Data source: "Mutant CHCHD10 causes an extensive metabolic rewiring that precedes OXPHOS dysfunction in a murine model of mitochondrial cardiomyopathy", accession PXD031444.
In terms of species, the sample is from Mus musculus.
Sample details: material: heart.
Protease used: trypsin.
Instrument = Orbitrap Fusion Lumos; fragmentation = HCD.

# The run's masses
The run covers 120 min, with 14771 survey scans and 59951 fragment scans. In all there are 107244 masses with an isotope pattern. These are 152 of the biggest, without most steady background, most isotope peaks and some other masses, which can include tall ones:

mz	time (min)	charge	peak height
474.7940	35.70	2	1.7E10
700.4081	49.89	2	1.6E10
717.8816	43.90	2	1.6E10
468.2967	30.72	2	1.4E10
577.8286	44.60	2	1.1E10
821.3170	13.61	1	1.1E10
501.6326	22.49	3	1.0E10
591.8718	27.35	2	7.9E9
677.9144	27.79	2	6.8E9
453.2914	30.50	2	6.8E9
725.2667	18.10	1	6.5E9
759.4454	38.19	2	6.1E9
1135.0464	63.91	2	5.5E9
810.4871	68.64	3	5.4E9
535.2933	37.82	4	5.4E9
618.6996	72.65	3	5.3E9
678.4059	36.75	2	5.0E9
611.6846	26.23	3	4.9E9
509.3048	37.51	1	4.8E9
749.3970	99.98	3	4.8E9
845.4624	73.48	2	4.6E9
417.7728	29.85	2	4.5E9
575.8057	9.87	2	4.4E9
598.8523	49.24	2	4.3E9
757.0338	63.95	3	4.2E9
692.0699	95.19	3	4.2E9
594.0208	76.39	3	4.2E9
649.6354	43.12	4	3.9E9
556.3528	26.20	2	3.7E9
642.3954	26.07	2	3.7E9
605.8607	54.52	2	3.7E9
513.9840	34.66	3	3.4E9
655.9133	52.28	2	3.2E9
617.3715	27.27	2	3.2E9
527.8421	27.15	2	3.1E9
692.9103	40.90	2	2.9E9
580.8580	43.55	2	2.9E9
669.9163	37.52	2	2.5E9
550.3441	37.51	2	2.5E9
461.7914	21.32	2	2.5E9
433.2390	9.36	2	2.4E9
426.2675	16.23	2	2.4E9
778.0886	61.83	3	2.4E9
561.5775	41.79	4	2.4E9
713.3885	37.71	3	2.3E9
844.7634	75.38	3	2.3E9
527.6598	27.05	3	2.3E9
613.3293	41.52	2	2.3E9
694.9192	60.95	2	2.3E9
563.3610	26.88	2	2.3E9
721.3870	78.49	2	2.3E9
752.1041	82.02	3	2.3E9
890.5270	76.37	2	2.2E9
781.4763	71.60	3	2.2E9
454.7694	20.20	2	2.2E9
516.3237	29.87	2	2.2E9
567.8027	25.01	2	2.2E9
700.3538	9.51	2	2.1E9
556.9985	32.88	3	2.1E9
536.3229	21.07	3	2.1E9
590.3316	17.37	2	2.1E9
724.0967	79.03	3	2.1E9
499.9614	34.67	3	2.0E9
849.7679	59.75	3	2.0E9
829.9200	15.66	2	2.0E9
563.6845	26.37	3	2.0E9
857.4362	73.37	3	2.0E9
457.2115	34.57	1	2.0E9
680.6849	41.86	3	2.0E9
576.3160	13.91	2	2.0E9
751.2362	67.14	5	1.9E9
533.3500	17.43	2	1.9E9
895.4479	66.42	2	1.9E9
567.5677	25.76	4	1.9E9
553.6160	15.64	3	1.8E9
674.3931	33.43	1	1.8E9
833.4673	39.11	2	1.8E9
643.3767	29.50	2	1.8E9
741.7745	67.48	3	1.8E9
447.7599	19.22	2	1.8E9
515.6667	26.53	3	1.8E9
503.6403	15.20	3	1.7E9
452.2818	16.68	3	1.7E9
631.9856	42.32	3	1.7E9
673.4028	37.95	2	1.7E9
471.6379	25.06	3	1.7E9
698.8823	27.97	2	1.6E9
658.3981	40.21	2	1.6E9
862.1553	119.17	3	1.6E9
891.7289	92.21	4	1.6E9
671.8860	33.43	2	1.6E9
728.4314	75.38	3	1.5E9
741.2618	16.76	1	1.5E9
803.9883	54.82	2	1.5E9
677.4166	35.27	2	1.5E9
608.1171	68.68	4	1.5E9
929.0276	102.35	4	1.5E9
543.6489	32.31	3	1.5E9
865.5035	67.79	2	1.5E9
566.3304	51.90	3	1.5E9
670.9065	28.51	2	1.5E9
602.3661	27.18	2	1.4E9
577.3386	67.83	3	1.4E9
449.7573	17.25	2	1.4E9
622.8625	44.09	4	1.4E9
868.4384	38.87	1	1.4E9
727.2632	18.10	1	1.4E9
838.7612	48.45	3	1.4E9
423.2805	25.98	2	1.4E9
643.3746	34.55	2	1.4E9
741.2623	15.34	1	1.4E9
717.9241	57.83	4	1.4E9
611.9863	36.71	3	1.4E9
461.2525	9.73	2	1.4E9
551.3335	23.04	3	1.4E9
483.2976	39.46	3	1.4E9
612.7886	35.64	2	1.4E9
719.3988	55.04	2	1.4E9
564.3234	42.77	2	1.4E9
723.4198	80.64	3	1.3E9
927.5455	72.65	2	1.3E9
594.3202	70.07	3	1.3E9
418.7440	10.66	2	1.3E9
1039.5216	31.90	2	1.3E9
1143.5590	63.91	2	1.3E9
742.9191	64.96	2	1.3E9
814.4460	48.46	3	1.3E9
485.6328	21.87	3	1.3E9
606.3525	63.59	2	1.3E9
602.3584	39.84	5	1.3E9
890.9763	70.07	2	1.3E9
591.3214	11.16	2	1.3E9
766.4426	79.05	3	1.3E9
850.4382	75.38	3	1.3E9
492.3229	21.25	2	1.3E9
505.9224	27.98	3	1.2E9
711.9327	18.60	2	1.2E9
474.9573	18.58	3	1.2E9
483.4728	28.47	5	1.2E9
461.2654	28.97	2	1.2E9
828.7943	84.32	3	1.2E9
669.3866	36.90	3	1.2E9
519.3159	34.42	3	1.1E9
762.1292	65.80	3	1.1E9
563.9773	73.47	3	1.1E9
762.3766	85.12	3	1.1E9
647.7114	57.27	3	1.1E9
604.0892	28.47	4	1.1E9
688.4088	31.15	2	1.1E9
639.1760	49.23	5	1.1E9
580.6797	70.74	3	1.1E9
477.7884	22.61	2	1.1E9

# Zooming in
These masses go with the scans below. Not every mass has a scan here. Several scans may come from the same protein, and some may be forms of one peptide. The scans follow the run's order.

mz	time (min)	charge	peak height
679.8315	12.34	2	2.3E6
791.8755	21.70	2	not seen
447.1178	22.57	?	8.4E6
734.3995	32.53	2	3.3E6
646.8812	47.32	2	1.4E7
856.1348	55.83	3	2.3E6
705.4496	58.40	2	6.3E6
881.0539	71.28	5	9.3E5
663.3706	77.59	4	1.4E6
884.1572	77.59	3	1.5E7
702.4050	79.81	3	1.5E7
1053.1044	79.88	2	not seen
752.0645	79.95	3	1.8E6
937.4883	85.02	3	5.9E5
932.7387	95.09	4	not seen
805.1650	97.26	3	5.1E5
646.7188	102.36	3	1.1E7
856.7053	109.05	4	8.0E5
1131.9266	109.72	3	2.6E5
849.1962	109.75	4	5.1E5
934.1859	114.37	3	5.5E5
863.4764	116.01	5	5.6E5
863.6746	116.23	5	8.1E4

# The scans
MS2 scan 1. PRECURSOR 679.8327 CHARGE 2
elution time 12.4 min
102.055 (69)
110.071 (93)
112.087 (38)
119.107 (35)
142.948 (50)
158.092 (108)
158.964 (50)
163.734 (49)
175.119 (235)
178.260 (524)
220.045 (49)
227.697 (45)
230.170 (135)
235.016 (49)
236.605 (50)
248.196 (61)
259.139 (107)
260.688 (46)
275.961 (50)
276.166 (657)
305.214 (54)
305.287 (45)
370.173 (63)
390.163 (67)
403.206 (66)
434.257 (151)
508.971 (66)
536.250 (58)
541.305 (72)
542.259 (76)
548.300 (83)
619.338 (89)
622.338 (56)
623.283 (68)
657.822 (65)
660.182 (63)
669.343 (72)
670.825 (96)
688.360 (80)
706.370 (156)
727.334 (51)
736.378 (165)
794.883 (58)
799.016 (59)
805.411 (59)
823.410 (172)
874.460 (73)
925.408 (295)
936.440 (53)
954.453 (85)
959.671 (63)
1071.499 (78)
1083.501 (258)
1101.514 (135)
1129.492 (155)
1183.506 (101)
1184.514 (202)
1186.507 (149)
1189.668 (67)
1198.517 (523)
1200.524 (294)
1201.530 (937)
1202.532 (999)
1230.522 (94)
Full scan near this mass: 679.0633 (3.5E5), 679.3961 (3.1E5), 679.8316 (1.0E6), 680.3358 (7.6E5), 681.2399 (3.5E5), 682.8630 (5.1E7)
Matched peaks:
immonium E	102.055
immonium R-NH3	112.087
y1-NH3	158.092
y1	175.119
y2-NH3	259.139
y2	276.166
cleaved tag	305.214
int STNS	390.163
b1	434.257
y4	536.250
b3	622.338
y5	623.283
precursor-H2O^2+	670.825
b4	736.378
b5	823.410
y8	925.408
b6-H2O	936.440
b6	954.453
b7	1083.501
Ranking: {"(tmtpro)-ESTNSMETR": "99%"}
Source protein: Prefoldin subunit 3 (Vbp1, P61759)

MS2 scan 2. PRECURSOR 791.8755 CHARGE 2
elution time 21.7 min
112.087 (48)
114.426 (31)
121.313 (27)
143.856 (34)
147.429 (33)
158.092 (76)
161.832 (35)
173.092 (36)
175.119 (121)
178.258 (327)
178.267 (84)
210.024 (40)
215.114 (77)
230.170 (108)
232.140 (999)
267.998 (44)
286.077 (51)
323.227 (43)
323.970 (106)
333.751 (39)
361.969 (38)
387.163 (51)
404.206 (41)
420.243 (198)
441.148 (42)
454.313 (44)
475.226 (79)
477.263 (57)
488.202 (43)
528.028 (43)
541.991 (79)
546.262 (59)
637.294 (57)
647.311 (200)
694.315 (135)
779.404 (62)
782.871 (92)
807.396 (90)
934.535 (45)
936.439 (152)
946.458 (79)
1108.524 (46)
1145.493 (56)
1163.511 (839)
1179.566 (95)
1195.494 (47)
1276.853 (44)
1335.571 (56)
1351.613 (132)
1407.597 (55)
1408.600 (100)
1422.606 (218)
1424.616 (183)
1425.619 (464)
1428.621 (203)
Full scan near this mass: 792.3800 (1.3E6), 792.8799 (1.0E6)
Matched peaks:
immonium R-NH3	112.087
y1-NH3	158.092
int TA	173.092
y1	175.119
y2-NH3	215.114
y2	232.140
y4-NH3	387.163
b1	420.243
y5	475.226
b2	477.263
y6	546.262
b3	637.294
y7	647.311
b4	694.315
a5	779.404
precursor-H2O^2+	782.871
b5	807.396
b6	936.439
y10	946.458
b8	1108.524
y12-H2O	1145.493
y12	1163.511
b9	1179.566
b11	1351.613
Ranking: {"(tmtpro)-DGC(cam)GLETAAGN(deam)GR": "99%"}
Source protein: Prefoldin subunit 3 (Vbp1, P61759)

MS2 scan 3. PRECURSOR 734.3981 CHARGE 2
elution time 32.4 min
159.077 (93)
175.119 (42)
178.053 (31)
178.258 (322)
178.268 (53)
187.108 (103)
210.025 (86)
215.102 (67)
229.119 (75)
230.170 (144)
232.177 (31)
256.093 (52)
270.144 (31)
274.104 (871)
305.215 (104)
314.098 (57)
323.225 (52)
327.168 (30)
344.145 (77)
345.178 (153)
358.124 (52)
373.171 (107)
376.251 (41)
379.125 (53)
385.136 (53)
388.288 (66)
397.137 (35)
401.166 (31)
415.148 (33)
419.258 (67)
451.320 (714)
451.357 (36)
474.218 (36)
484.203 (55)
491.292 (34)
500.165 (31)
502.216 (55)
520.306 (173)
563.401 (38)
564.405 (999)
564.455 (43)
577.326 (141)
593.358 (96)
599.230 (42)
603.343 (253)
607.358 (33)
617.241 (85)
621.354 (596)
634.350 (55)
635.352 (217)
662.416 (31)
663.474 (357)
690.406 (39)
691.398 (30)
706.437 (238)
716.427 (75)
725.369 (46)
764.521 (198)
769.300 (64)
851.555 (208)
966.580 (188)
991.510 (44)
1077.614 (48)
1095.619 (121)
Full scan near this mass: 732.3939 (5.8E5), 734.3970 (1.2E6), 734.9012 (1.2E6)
Matched peaks:
b2	159.077
int DV-CO	187.108
int DV	215.102
int VE	229.119
b3-H2O	256.093
b3	274.104
cleaved tag	305.215
int DVE	344.145
a4	345.178
b4	373.171
int GDVE	401.166
y1	451.320
a5	474.218
b5-H2O	484.203
b5	502.216
y2	564.405
b6-H2O	599.230
b6	617.241
y3	663.474
y4	764.521
y5	851.555
y6	966.580
y7-H2O	1077.614
y7	1095.619
Ranking: {"TGDVEDSTVLK(tmtpro)": "99%"}
Source protein: FAS-associated factor 1 (Faf1, P54731)

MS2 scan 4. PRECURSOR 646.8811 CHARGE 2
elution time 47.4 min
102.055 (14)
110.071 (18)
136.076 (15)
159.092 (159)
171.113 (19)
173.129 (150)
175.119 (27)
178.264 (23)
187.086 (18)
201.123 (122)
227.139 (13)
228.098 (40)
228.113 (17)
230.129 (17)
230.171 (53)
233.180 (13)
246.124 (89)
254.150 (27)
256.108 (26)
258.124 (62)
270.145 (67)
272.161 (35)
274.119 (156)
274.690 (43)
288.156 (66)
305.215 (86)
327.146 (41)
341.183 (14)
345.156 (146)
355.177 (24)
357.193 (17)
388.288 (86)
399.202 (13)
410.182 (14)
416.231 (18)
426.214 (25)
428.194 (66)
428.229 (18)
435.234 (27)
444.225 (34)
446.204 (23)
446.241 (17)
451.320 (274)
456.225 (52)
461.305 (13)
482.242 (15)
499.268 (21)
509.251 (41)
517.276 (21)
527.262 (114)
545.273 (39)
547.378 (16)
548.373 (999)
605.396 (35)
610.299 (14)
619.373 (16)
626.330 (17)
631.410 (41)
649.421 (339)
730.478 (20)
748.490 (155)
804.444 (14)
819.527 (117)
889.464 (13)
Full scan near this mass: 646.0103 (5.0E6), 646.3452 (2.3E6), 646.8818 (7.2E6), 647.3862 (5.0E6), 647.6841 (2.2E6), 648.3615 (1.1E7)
Matched peaks:
immonium W	159.092
int AV	171.113
a2	173.129
b2	201.123
int WA-CO	230.129
int SW-CO	246.124
int AVT-H2O	254.150
int SW-H2O	256.108
int WA	258.124
b3-H2O	270.145
int AVT	272.161
int SW	274.119
b3	288.156
cleaved tag	305.215
int SWA-H2O	327.146
int SWA	345.156
int WAV	357.193
int VSWA	444.225
y1	451.320
b4-H2O	456.225
a5	517.276
b5-H2O	527.262
b5	545.273
y2	548.373
b6-H2O	626.330
y3-H2O	631.410
y3	649.421
y4-H2O	730.478
y4	748.490
y5	819.527
Ranking: {"TVSWAVTPK(tmtpro)": "99%"}
Source protein: Pregnancy zone protein (Pzp, Q61838)

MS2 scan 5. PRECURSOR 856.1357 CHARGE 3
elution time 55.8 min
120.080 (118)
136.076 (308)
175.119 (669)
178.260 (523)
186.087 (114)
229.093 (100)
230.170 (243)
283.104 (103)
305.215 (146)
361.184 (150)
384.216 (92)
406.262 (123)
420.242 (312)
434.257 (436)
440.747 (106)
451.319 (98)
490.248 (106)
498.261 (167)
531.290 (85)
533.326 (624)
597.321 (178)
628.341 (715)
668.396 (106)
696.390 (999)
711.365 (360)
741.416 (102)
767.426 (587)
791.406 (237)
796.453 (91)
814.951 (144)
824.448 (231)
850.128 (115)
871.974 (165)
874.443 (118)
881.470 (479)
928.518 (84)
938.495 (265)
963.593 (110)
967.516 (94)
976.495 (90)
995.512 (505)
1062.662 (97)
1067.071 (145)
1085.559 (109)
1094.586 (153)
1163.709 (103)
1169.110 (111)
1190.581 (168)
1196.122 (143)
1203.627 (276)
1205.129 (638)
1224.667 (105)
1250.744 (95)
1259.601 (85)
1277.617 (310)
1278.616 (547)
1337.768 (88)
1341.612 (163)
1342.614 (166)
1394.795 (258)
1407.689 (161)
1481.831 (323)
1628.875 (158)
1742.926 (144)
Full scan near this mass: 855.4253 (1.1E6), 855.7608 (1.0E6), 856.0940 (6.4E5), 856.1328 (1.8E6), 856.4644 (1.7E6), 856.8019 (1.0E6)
Matched peaks:
immonium F	120.080
immonium Y	136.076
y1	175.119
cleaved tag	305.215
a1	406.262
b1	434.257
b2	597.321
b3	711.365
y11^2+	741.416
a4	796.453
y12^2+	814.951
b4	824.448
precursor-H2O^3+	850.128
y13^2+	871.974
y14^2+	928.518
b5	938.495
y5	963.593
y6	1062.662
y16^2+	1067.071
b6	1085.559
y7	1163.709
y8	1250.744
y9	1337.768
y10	1394.795
y11	1481.831
y13	1742.926
Ranking: {"(tmtpro)-EYNLNFSGSSTVQEVK(tmtpro)R": "99%"}
Source protein: FAS-associated factor 1 (Faf1, P54731)

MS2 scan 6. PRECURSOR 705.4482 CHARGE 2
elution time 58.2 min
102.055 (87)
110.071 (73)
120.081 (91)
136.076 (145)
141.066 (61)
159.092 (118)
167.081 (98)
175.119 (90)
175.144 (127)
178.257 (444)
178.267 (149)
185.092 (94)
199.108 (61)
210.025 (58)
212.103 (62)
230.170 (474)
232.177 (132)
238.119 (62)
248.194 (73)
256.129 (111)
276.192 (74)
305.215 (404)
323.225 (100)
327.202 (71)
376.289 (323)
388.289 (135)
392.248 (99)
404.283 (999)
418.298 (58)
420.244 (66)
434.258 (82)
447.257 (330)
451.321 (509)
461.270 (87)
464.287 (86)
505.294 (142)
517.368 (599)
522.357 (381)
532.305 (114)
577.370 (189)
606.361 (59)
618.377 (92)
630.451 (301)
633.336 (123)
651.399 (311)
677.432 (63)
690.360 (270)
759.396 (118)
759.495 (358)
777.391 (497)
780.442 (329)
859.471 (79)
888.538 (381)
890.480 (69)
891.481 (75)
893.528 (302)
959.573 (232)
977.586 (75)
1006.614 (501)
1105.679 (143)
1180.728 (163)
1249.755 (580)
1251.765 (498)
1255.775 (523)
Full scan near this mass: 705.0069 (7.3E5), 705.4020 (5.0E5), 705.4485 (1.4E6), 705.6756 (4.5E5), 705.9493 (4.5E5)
Matched peaks:
immonium E	102.055
cleaved tag	305.215
a1	376.289
b1	404.283
y1	451.321
b2	517.368
y2	522.357
b3	630.451
y3	651.399
b4	759.495
y4	780.442
b5	888.538
y5	893.528
b6	959.573
y6	1006.614
Ranking: {"(tmtpro)-VLLEEAK(tmtpro)": "99%"}
Source protein: Cysteine--tRNA ligase, cytoplasmic (Cars1, Q9ER72)

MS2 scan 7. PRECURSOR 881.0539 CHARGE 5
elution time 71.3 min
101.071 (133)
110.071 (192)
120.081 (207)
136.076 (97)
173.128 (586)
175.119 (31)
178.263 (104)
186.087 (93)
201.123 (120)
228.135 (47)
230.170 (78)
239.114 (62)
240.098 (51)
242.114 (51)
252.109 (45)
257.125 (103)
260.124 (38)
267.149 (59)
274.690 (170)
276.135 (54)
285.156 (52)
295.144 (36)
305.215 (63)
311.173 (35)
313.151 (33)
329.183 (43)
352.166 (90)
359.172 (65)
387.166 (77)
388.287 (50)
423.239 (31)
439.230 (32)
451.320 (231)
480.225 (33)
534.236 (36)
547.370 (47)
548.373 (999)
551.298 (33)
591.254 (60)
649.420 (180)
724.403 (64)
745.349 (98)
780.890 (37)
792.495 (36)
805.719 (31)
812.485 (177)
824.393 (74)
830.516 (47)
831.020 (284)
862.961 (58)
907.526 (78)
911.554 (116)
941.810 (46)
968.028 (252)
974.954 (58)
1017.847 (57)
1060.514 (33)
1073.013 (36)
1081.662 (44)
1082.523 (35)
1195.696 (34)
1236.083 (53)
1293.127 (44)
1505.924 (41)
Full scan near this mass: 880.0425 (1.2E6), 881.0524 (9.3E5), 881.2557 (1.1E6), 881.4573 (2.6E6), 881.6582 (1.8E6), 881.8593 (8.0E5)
Matched peaks:
immonium Q	101.071
immonium H	110.071
immonium F	120.081
immonium Y	136.076
a2	173.128
int QG	186.087
b2	201.123
int VQ	228.135
int TH	239.114
int HN	252.109
int QGA	257.125
int FF-CO	267.149
y2^2+	274.690
int GAF	276.135
int VQG	285.156
int FF	295.144
cleaved tag	305.215
b3-H2O	311.173
b3	329.183
int FFG	352.166
b5-H2O	439.230
y1	451.320
y2	548.373
y3	649.420
int PVYK(tmtpro)	792.495
y4	812.485
int PVYK(tmtpro)D	907.526
y5	911.554
y7	1081.662
y8	1195.696
Ranking: {"TVQGAFFGVPVYK(tmtpro)DHENC(cam)ISGEDITHNGIVYTPK(tmtpro)": "90%"}
Source protein: Pregnancy zone protein (Pzp, Q61838)

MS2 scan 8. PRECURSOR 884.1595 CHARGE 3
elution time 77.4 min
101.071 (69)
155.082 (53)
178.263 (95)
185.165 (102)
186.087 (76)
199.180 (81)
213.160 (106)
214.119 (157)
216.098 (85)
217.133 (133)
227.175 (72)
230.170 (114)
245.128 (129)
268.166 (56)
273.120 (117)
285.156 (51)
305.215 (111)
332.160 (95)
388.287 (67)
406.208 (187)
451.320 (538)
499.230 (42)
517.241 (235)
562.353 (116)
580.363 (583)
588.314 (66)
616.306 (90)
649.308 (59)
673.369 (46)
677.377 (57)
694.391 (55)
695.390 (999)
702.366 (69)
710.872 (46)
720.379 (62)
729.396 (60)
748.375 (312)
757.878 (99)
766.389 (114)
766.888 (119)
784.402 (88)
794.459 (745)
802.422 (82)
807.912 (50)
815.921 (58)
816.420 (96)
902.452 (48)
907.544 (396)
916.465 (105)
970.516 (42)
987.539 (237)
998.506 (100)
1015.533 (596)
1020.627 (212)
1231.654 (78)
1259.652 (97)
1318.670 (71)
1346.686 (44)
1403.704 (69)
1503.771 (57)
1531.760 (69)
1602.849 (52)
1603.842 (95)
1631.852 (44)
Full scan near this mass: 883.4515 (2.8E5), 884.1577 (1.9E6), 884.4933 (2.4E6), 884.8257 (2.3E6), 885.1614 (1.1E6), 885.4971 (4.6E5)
Matched peaks:
immonium Q	101.071
int PG	155.082
int VL-CO	185.165
int GQ	186.087
int LL-CO	199.180
int VL	213.160
b2	214.119
int NT	216.098
int PF-CO	217.133
int LL	227.175
int PF	245.128
int PGL	268.166
int SGQ	273.120
int GQV	285.156
cleaved tag	305.215
int PFS	332.160
y1	451.320
int PFSGQ	517.241
y2-H2O	562.353
y2	580.363
int PFSGQV	616.306
y3-H2O	677.377
y3	695.390
a6	720.379
b6	748.375
b14-NH3^2+	757.878
b14^2+	766.389
b14^2+ iso1	766.888
y4	794.459
b15^2+	815.921
b15^2+ iso1	816.420
b8	902.452
y5	907.544
a9	987.539
b9-NH3	998.506
b9	1015.533
y6	1020.627
a11	1231.654
b11	1259.652
b12	1346.686
b13	1403.704
a14	1503.771
b14	1531.760
Ranking: {"VNTNYRPGLPFSGQVLLVDEK(tmtpro)": "99%"}
Source protein: Pregnancy zone protein (Pzp, Q61838)

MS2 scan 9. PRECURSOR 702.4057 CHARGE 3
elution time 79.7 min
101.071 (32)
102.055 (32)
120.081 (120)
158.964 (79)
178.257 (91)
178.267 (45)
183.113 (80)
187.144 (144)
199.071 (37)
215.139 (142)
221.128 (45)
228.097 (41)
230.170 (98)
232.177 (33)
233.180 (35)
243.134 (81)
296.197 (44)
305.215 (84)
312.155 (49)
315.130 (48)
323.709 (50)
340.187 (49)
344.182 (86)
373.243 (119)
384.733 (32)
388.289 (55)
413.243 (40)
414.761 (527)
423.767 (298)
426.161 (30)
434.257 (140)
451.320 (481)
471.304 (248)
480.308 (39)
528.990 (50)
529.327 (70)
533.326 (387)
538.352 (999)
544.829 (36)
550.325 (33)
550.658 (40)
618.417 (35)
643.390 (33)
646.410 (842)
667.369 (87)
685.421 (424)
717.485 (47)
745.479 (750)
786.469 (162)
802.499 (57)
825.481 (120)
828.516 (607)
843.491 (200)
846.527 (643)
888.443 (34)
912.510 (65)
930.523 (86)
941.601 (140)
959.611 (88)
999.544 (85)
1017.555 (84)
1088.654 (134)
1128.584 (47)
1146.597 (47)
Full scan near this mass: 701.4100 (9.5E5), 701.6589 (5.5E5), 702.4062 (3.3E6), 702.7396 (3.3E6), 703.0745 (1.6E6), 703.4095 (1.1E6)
Matched peaks:
immonium E	102.055
immonium F	120.081
int TI-CO	187.144
int TI	215.139
int IE	243.134
cleaved tag	305.215
int TIE	344.182
y4-H2O^2+	384.733
y5-H2O^2+	413.243
b1	434.257
y1	451.320
b2	533.326
y2	538.352
a3	618.417
b3	646.410
y3	685.421
a4	717.485
b4	745.479
y4	786.469
y5-H2O	825.481
b5-H2O	828.516
y5	843.491
b5	846.527
y6-H2O	912.510
y6	930.523
b6-H2O	941.601
b6	959.611
y7-H2O	999.544
y7	1017.555
b7	1088.654
y8-H2O	1128.584
y8	1146.597
Ranking: {"(tmtpro)-EVLVTIESSGTFSK(tmtpro)": "99%"}
Source protein: Pregnancy zone protein (Pzp, Q61838)

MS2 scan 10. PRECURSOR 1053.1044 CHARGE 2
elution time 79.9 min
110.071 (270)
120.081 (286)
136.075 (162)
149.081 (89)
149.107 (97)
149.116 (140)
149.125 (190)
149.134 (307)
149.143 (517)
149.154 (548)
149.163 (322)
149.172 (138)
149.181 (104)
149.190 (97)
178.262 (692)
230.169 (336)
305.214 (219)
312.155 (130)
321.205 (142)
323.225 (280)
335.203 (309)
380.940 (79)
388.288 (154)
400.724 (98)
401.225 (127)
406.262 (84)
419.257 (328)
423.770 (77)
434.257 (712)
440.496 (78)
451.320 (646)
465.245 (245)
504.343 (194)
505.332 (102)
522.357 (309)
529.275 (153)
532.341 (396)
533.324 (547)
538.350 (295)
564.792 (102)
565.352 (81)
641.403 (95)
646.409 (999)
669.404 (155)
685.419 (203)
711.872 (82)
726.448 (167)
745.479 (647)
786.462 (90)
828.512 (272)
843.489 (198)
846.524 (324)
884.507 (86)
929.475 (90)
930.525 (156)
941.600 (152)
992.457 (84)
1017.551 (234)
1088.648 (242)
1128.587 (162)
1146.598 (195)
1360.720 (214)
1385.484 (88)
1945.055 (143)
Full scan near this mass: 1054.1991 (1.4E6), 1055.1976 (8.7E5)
Same neutral mass as scan 9, in a different charge state and at about the same time. The peaks in common include scan 9's y1, y2, y3, y4, y5, y6, y7 and y8.
Matched peaks:
immonium F	120.081
cleaved tag	305.214
a1	406.262
b1	434.257
y1	451.320
a2	505.332
b2	533.324
y2	538.350
y8-H2O^2+	564.792
b3	646.409
y3	685.419
b4	745.479
y4	786.462
b5-H2O	828.512
y5	843.489
b5	846.524
y6	930.525
b6-H2O	941.600
y7	1017.551
b7	1088.648
y8-H2O	1128.587
y8	1146.598
y10	1360.720
Ranking: {"(tmtpro)-EVLVTIESSGTFSK(tmtpro)": "99%"}
Source protein: Pregnancy zone protein (Pzp, Q61838)

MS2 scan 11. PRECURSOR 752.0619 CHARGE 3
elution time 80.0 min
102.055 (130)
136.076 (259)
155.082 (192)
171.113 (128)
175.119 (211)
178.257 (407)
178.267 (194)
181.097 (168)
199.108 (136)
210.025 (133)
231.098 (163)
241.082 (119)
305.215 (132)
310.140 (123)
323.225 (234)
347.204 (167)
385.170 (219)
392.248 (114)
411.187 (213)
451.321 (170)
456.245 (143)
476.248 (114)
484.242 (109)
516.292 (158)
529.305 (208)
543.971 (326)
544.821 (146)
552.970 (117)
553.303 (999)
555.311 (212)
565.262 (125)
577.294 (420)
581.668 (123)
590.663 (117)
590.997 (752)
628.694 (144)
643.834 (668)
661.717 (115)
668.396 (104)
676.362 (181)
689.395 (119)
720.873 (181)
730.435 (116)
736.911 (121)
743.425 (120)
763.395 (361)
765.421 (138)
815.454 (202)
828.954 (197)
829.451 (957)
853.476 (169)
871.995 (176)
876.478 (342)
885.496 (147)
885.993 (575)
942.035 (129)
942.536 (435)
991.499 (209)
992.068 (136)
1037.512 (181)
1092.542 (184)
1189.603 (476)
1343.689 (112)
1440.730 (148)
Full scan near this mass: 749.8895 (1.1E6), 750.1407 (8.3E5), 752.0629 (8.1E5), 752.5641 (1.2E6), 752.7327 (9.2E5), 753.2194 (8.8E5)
Matched peaks: no assignments
Ranking: no confident match

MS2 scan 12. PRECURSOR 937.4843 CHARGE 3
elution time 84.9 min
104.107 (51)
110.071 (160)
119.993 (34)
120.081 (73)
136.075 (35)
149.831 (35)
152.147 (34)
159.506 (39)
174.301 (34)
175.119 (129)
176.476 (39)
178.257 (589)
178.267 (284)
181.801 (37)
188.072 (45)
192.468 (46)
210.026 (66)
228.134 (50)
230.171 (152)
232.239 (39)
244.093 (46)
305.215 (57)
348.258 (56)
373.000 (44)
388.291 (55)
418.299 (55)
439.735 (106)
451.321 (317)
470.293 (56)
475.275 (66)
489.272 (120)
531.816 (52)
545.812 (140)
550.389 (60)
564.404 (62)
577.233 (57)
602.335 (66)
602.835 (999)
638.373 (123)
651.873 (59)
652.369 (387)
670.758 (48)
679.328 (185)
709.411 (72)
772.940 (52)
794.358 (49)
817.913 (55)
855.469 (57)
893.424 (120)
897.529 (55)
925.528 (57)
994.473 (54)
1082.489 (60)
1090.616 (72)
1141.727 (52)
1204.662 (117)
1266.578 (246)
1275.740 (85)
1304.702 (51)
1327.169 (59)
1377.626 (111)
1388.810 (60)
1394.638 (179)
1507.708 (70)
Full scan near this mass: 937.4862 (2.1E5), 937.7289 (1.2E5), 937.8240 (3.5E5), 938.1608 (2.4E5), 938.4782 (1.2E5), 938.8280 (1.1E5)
Matched peaks:
y1	175.119
int LN	228.134
int NE	244.093
cleaved tag	305.215
b5^2+	439.735
b6^2+	489.272
b7^2+	545.812
b8^2+	602.835
b9^2+	652.369
y5	679.328
b11^2+	772.940
y6	794.358
y7	893.424
y8	994.473
b7	1090.616
b8	1204.662
y11	1266.578
y12-NH3	1377.626
y12	1394.638
Ranking: {"(tmtpro)-RSSNEVLNVIQGNTTVDELMMR": "99%"}
Source protein: FAS-associated factor 1 (Faf1, P54731)

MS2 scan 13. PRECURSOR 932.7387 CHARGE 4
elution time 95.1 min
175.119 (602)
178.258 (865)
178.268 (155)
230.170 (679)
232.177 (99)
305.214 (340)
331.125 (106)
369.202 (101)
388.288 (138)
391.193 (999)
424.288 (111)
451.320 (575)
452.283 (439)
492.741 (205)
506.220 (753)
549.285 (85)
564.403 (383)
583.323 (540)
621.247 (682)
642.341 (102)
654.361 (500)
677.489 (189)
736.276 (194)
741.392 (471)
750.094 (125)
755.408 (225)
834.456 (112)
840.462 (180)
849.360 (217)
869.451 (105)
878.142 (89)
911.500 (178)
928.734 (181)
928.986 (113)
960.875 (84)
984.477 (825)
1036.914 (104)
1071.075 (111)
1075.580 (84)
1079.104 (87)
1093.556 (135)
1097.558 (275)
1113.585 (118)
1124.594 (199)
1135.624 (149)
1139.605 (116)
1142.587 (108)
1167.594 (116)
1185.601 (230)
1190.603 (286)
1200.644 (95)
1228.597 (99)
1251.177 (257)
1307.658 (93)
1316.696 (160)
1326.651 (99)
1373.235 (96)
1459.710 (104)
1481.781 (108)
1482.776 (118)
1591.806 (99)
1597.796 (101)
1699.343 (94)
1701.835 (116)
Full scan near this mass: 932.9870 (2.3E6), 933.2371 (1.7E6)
Matched peaks:
y1	175.119
cleaved tag	305.214
int TND	331.125
y3	391.193
a1	424.288
b1	452.283
y4	506.220
b2	583.323
y5	621.247
b3	654.361
y6	736.276
y10^2+	741.392
b4	755.408
y7	849.360
b5	869.451
b6	984.477
b7	1097.558
y14^2+	1135.624
b15^2+	1167.594
b8	1228.597
y10	1481.781
y10 iso1	1482.776
Ranking: {"(tmtpro)-FMATNDLMTELQK(tmtpro)DSIK(tmtpro)LDDDSER": "99%"}
Source protein: Cullin-associated NEDD8-dissociated protein 1 (Cand1, Q6ZQ38)

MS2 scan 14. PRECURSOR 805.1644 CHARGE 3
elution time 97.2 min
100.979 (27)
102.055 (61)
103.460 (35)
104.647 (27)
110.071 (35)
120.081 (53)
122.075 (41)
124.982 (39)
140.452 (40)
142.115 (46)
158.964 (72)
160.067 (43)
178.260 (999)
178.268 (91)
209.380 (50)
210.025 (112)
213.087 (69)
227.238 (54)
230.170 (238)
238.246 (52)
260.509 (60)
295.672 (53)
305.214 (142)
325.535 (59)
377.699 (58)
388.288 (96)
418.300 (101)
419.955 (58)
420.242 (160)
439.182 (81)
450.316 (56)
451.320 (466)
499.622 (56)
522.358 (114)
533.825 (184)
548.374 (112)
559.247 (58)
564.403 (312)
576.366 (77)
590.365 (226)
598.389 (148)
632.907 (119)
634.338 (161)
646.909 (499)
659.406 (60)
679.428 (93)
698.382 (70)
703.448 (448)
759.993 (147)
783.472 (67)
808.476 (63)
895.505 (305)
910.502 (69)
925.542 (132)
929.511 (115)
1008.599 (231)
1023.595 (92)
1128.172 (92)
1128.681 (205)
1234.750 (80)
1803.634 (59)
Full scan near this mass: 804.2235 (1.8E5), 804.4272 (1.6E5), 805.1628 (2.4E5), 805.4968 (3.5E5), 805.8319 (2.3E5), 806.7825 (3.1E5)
Matched peaks:
immonium E	102.055
cleaved tag	305.214
b1	420.242
y1	451.320
b4^2+	533.825
y2	564.403
b5^2+	590.365
b3	634.338
b6^2+	646.909
y3	679.428
b7^2+	703.448
b8^2+	759.993
y4	808.476
y5	895.505
b11^2+	925.542
y6	1008.599
y8	1234.750
Ranking: {"(tmtpro)-DVDK(tmtpro)ILLISEDLK(tmtpro)": "99%"}
Source protein: Peptidyl-prolyl cis-trans isomerase D (Ppid, Q9CR16)

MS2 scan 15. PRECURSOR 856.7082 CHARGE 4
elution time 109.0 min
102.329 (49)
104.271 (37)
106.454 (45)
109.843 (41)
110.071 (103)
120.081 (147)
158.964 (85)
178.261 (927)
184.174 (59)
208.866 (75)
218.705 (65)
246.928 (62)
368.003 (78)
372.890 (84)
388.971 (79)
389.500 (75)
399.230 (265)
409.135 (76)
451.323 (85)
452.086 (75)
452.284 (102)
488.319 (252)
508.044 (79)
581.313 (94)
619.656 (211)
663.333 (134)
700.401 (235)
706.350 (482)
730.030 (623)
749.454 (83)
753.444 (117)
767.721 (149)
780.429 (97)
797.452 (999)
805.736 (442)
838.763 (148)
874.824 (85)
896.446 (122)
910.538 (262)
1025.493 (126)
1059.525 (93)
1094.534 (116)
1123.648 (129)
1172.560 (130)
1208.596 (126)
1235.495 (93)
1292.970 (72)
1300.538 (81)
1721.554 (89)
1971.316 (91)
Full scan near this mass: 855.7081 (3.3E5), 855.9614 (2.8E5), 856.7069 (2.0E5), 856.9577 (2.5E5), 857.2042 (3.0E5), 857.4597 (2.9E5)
Matched peaks:
immonium H	110.071
immonium F	120.081
y7^2+	399.230
b1	452.284
y4	488.319
b8^3+	581.313
b9^3+	619.656
b10^3+	663.333
y6	700.401
b11^3+	706.350
b12^3+	730.030
b13^3+	767.721
y7-NH3	780.429
y7	797.452
b14^3+	805.736
b15^3+	838.763
b4	896.446
y8	910.538
b5	1025.493
b12^2+	1094.534
y10	1123.648
b6	1172.560
Ranking: {"(tmtpro)-FWEEEFHK(tmtpro)DMEALNVLPPDVLTR": "99%"}
Source protein: Cysteine--tRNA ligase, cytoplasmic (Cars1, Q9ER72)

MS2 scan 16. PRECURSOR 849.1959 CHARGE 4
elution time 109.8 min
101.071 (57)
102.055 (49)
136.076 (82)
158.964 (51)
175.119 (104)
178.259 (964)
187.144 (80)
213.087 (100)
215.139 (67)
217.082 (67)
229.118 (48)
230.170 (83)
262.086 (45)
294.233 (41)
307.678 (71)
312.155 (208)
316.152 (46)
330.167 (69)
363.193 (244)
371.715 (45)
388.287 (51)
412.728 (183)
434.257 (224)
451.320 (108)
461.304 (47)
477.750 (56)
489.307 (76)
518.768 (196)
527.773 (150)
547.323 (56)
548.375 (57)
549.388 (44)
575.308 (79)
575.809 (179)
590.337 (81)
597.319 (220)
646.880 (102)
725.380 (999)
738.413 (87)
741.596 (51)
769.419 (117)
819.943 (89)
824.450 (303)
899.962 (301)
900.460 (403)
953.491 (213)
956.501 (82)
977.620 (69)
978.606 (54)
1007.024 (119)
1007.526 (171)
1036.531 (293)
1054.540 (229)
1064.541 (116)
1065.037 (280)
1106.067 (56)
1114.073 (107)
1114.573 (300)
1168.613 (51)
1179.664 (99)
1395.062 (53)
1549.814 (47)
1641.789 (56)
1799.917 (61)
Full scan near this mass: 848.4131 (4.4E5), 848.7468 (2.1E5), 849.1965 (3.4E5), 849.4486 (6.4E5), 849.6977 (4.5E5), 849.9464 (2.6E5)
Matched peaks:
immonium Q	101.071
immonium E	102.055
immonium Y	136.076
y1	175.119
int TI-CO	187.144
int TI	215.139
int DT	217.082
int VE	229.118
int C(cam)T	262.086
int VET-H2O	312.155
int VDT	316.152
int VET	330.167
b1	434.257
y5^2+	489.307
y7^2+	590.337
b2	597.319
y8^2+	646.880
b3	725.380
y10^2+	769.419
y11^2+	819.943
b4	824.450
y12^2+	899.962
y12^2+ iso1	900.460
b5	953.491
y13^2+	956.501
y14^2+	1007.024
y14^2+ iso1	1007.526
b6-H2O	1036.531
b6	1054.540
y15^2+	1064.541
y15^2+ iso1	1065.037
y16^2+	1114.073
y7	1179.664
Ranking: {"(tmtpro)-EYQVETIVDTLC(cam)TNMLSDK(tmtpro)EQLR": "99%"}
Source protein: Cullin-associated NEDD8-dissociated protein 1 (Cand1, Q6ZQ38)

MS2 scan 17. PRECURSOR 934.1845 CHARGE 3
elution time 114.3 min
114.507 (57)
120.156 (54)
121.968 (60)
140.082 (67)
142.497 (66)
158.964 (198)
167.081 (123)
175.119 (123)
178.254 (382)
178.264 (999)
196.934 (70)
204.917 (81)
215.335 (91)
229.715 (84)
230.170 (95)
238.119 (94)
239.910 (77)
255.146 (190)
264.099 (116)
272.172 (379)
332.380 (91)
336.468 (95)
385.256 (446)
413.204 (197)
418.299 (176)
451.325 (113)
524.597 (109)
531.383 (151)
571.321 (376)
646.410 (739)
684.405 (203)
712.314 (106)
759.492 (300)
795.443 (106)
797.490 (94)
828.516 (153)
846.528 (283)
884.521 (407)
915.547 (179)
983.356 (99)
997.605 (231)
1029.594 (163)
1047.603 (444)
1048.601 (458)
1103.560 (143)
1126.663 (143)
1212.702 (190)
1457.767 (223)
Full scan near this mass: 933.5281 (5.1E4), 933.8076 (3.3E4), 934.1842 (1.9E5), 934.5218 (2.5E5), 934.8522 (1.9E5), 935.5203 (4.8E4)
Matched peaks:
y1	175.119
y2-NH3	255.146
y2	272.172
y3	385.256
int PSID	413.204
b1	418.299
b2	531.383
y5	571.321
b3	646.410
y6	684.405
b4	759.492
y7	797.490
b5-H2O	828.516
b5	846.528
y8	884.521
b6-H2O	915.547
y9	997.605
b7-H2O	1029.594
b7	1047.603
b7 iso1	1048.601
y11	1212.702
Ranking: {"(tmtpro)-LLDLSSNPSIDESQLSLIADLPR": "99%"}
Source protein: Tubulin-specific chaperone E (Tbce, Q8CIV8)

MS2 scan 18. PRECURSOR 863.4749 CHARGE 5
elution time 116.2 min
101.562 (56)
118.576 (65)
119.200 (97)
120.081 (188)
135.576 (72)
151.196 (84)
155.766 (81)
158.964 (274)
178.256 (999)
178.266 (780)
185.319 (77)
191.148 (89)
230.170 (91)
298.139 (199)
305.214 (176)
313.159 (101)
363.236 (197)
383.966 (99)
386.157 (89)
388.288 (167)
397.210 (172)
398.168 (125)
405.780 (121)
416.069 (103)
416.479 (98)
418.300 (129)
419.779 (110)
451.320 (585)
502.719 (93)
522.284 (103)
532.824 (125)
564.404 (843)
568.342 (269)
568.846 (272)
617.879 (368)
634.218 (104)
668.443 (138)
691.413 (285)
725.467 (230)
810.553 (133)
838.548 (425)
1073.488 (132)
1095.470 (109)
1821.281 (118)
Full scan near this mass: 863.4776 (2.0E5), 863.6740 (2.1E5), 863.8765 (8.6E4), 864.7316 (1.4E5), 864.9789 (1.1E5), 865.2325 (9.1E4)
Matched peaks:
immonium F	120.081
int PEA	298.139
cleaved tag	305.214
b4^2+	363.236
int GIPE	397.210
int PGNE	398.168
b1	418.300
b5^2+	419.779
y1	451.320
b7^2+	532.824
y2	564.404
b8^2+	568.342
b8^2+ iso1	568.846
b9^2+	617.879
b3	668.443
b10^2+	691.413
b4	725.467
a5	810.553
b5	838.548
Ranking: {"(tmtpro)-LHLGIPEAVFVEDVDSFMK(tmtpro)QPGNETADTVLK(tmtpro) with an M+1 precursor": "85%", "anything else": "15%"}
Source protein: Prefoldin subunit 3 (Vbp1, P61759)

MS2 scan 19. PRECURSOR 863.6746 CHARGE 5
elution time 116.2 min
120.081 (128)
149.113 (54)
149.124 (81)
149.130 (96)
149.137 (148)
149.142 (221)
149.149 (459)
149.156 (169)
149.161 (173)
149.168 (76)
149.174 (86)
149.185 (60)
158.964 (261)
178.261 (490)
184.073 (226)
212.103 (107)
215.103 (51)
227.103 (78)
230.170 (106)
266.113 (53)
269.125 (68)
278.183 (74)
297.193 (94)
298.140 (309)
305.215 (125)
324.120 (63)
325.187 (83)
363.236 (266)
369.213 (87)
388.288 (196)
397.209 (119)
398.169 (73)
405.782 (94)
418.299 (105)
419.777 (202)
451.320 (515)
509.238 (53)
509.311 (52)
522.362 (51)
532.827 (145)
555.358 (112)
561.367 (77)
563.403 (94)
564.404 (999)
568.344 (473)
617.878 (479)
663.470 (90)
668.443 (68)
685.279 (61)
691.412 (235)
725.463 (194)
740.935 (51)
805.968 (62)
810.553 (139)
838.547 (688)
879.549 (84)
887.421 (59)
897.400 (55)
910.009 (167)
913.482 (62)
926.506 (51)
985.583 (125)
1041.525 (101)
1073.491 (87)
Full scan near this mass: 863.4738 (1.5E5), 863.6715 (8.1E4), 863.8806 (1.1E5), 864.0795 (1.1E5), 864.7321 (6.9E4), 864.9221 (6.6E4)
Matched peaks:
immonium F	120.081
int DV	215.103
int PE	227.103
int PGN	269.125
b2^2+	278.183
int PEA	298.140
cleaved tag	305.215
b4^2+	363.236
int GIPE	397.209
int PGNE	398.169
b1	418.299
b5^2+	419.777
y1	451.320
b7^2+	532.827
b2	555.358
int K(tmtpro)Q	561.367
y2	564.404
b8^2+	568.344
b9^2+	617.878
y3	663.470
b3	668.443
b10^2+	691.412
b4	725.463
a5	810.553
b5	838.547
y5	879.549
Ranking: {"(tmtpro)-LHLGIPEAVFVEDVDSFMK(tmtpro)QPGNETADTVLK(tmtpro) with an M+2 precursor": "75%", "(tmtpro)-LHLGIPEAVFVEDVDSFMK(tmtpro)QPGN(deam)ETADTVLK(tmtpro) with an M+1 precursor": "10%", "anything else": "15%"}
Deamidation and a 13C precursor both add about 1 Da.
Source protein: Prefoldin subunit 3 (Vbp1, P61759)

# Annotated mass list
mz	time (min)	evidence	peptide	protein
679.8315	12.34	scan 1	(tmtpro)-ESTNSMETR	Vbp1
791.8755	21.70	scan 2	(tmtpro)-DGC(cam)GLETAAGN(deam)GR	Vbp1
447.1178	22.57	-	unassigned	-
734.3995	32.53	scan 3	TGDVEDSTVLK(tmtpro)	Faf1
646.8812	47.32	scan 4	TVSWAVTPK(tmtpro)	Pzp
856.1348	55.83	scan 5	(tmtpro)-EYNLNFSGSSTVQEVK(tmtpro)R	Faf1
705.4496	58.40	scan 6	(tmtpro)-VLLEEAK(tmtpro)	Cars1
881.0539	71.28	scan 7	TVQGAFFGVPVYK(tmtpro)DHENC(cam)ISGEDITHNGIVYTPK(tmtpro)	Pzp
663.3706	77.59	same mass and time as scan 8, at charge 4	VNTNYRPGLPFSGQVLLVDEK(tmtpro)	Pzp
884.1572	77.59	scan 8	VNTNYRPGLPFSGQVLLVDEK(tmtpro)	Pzp
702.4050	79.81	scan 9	(tmtpro)-EVLVTIESSGTFSK(tmtpro)	Pzp
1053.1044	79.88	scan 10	(tmtpro)-EVLVTIESSGTFSK(tmtpro)	Pzp
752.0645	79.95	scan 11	unassigned	-
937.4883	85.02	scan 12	(tmtpro)-RSSNEVLNVIQGNTTVDELMMR	Faf1
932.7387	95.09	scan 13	(tmtpro)-FMATNDLMTELQK(tmtpro)DSIK(tmtpro)LDDDSER	Cand1
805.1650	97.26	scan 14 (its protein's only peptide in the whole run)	(tmtpro)-DVDK(tmtpro)ILLISEDLK(tmtpro)	Ppid (rests on one peptide)
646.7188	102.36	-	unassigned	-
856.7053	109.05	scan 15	(tmtpro)-FWEEEFHK(tmtpro)DMEALNVLPPDVLTR	Cars1
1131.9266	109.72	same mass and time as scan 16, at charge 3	(tmtpro)-EYQVETIVDTLC(cam)TNMLSDK(tmtpro)EQLR	Cand1
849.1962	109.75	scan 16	(tmtpro)-EYQVETIVDTLC(cam)TNMLSDK(tmtpro)EQLR	Cand1
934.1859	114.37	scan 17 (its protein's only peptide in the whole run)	(tmtpro)-LLDLSSNPSIDESQLSLIADLPR	Tbce (rests on one peptide)
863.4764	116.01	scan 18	(tmtpro)-LHLGIPEAVFVEDVDSFMK(tmtpro)QPGNETADTVLK(tmtpro) with an M+1 precursor	Vbp1
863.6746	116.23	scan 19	(tmtpro)-LHLGIPEAVFVEDVDSFMK(tmtpro)QPGNETADTVLK(tmtpro) with an M+2 precursor (uncertain)	Vbp1

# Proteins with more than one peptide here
- Scans 1, 2, 18 and 19: 3 peptides of Prefoldin subunit 3 (Vbp1, P61759). These scans cover residues 6-18, 20-50 and 95-103 of its 196 residues.
- Scans 3, 5 and 12: 3 peptides of FAS-associated factor 1 (Faf1, P54731). These scans cover residues 146-156, 205-221 and 457-478 of its 649 residues.
- Scans 4, 7, 8, 9 and 10: 4 peptides of Pregnancy zone protein (Pzp, Q61838). These scans cover residues 354-374, 625-658, 867-875 and 1293-1306 of its 1495 residues.
- Scans 6 and 15: 2 peptides of Cysteine--tRNA ligase, cytoplasmic (Cars1, Q9ER72). These scans cover residues 268-274 and 301-323 of its 831 residues.
- Scans 13 and 16: 2 peptides of Cullin-associated NEDD8-dissociated protein 1 (Cand1, Q6ZQ38). These scans cover residues 24-47 and 81-103 of its 1230 residues.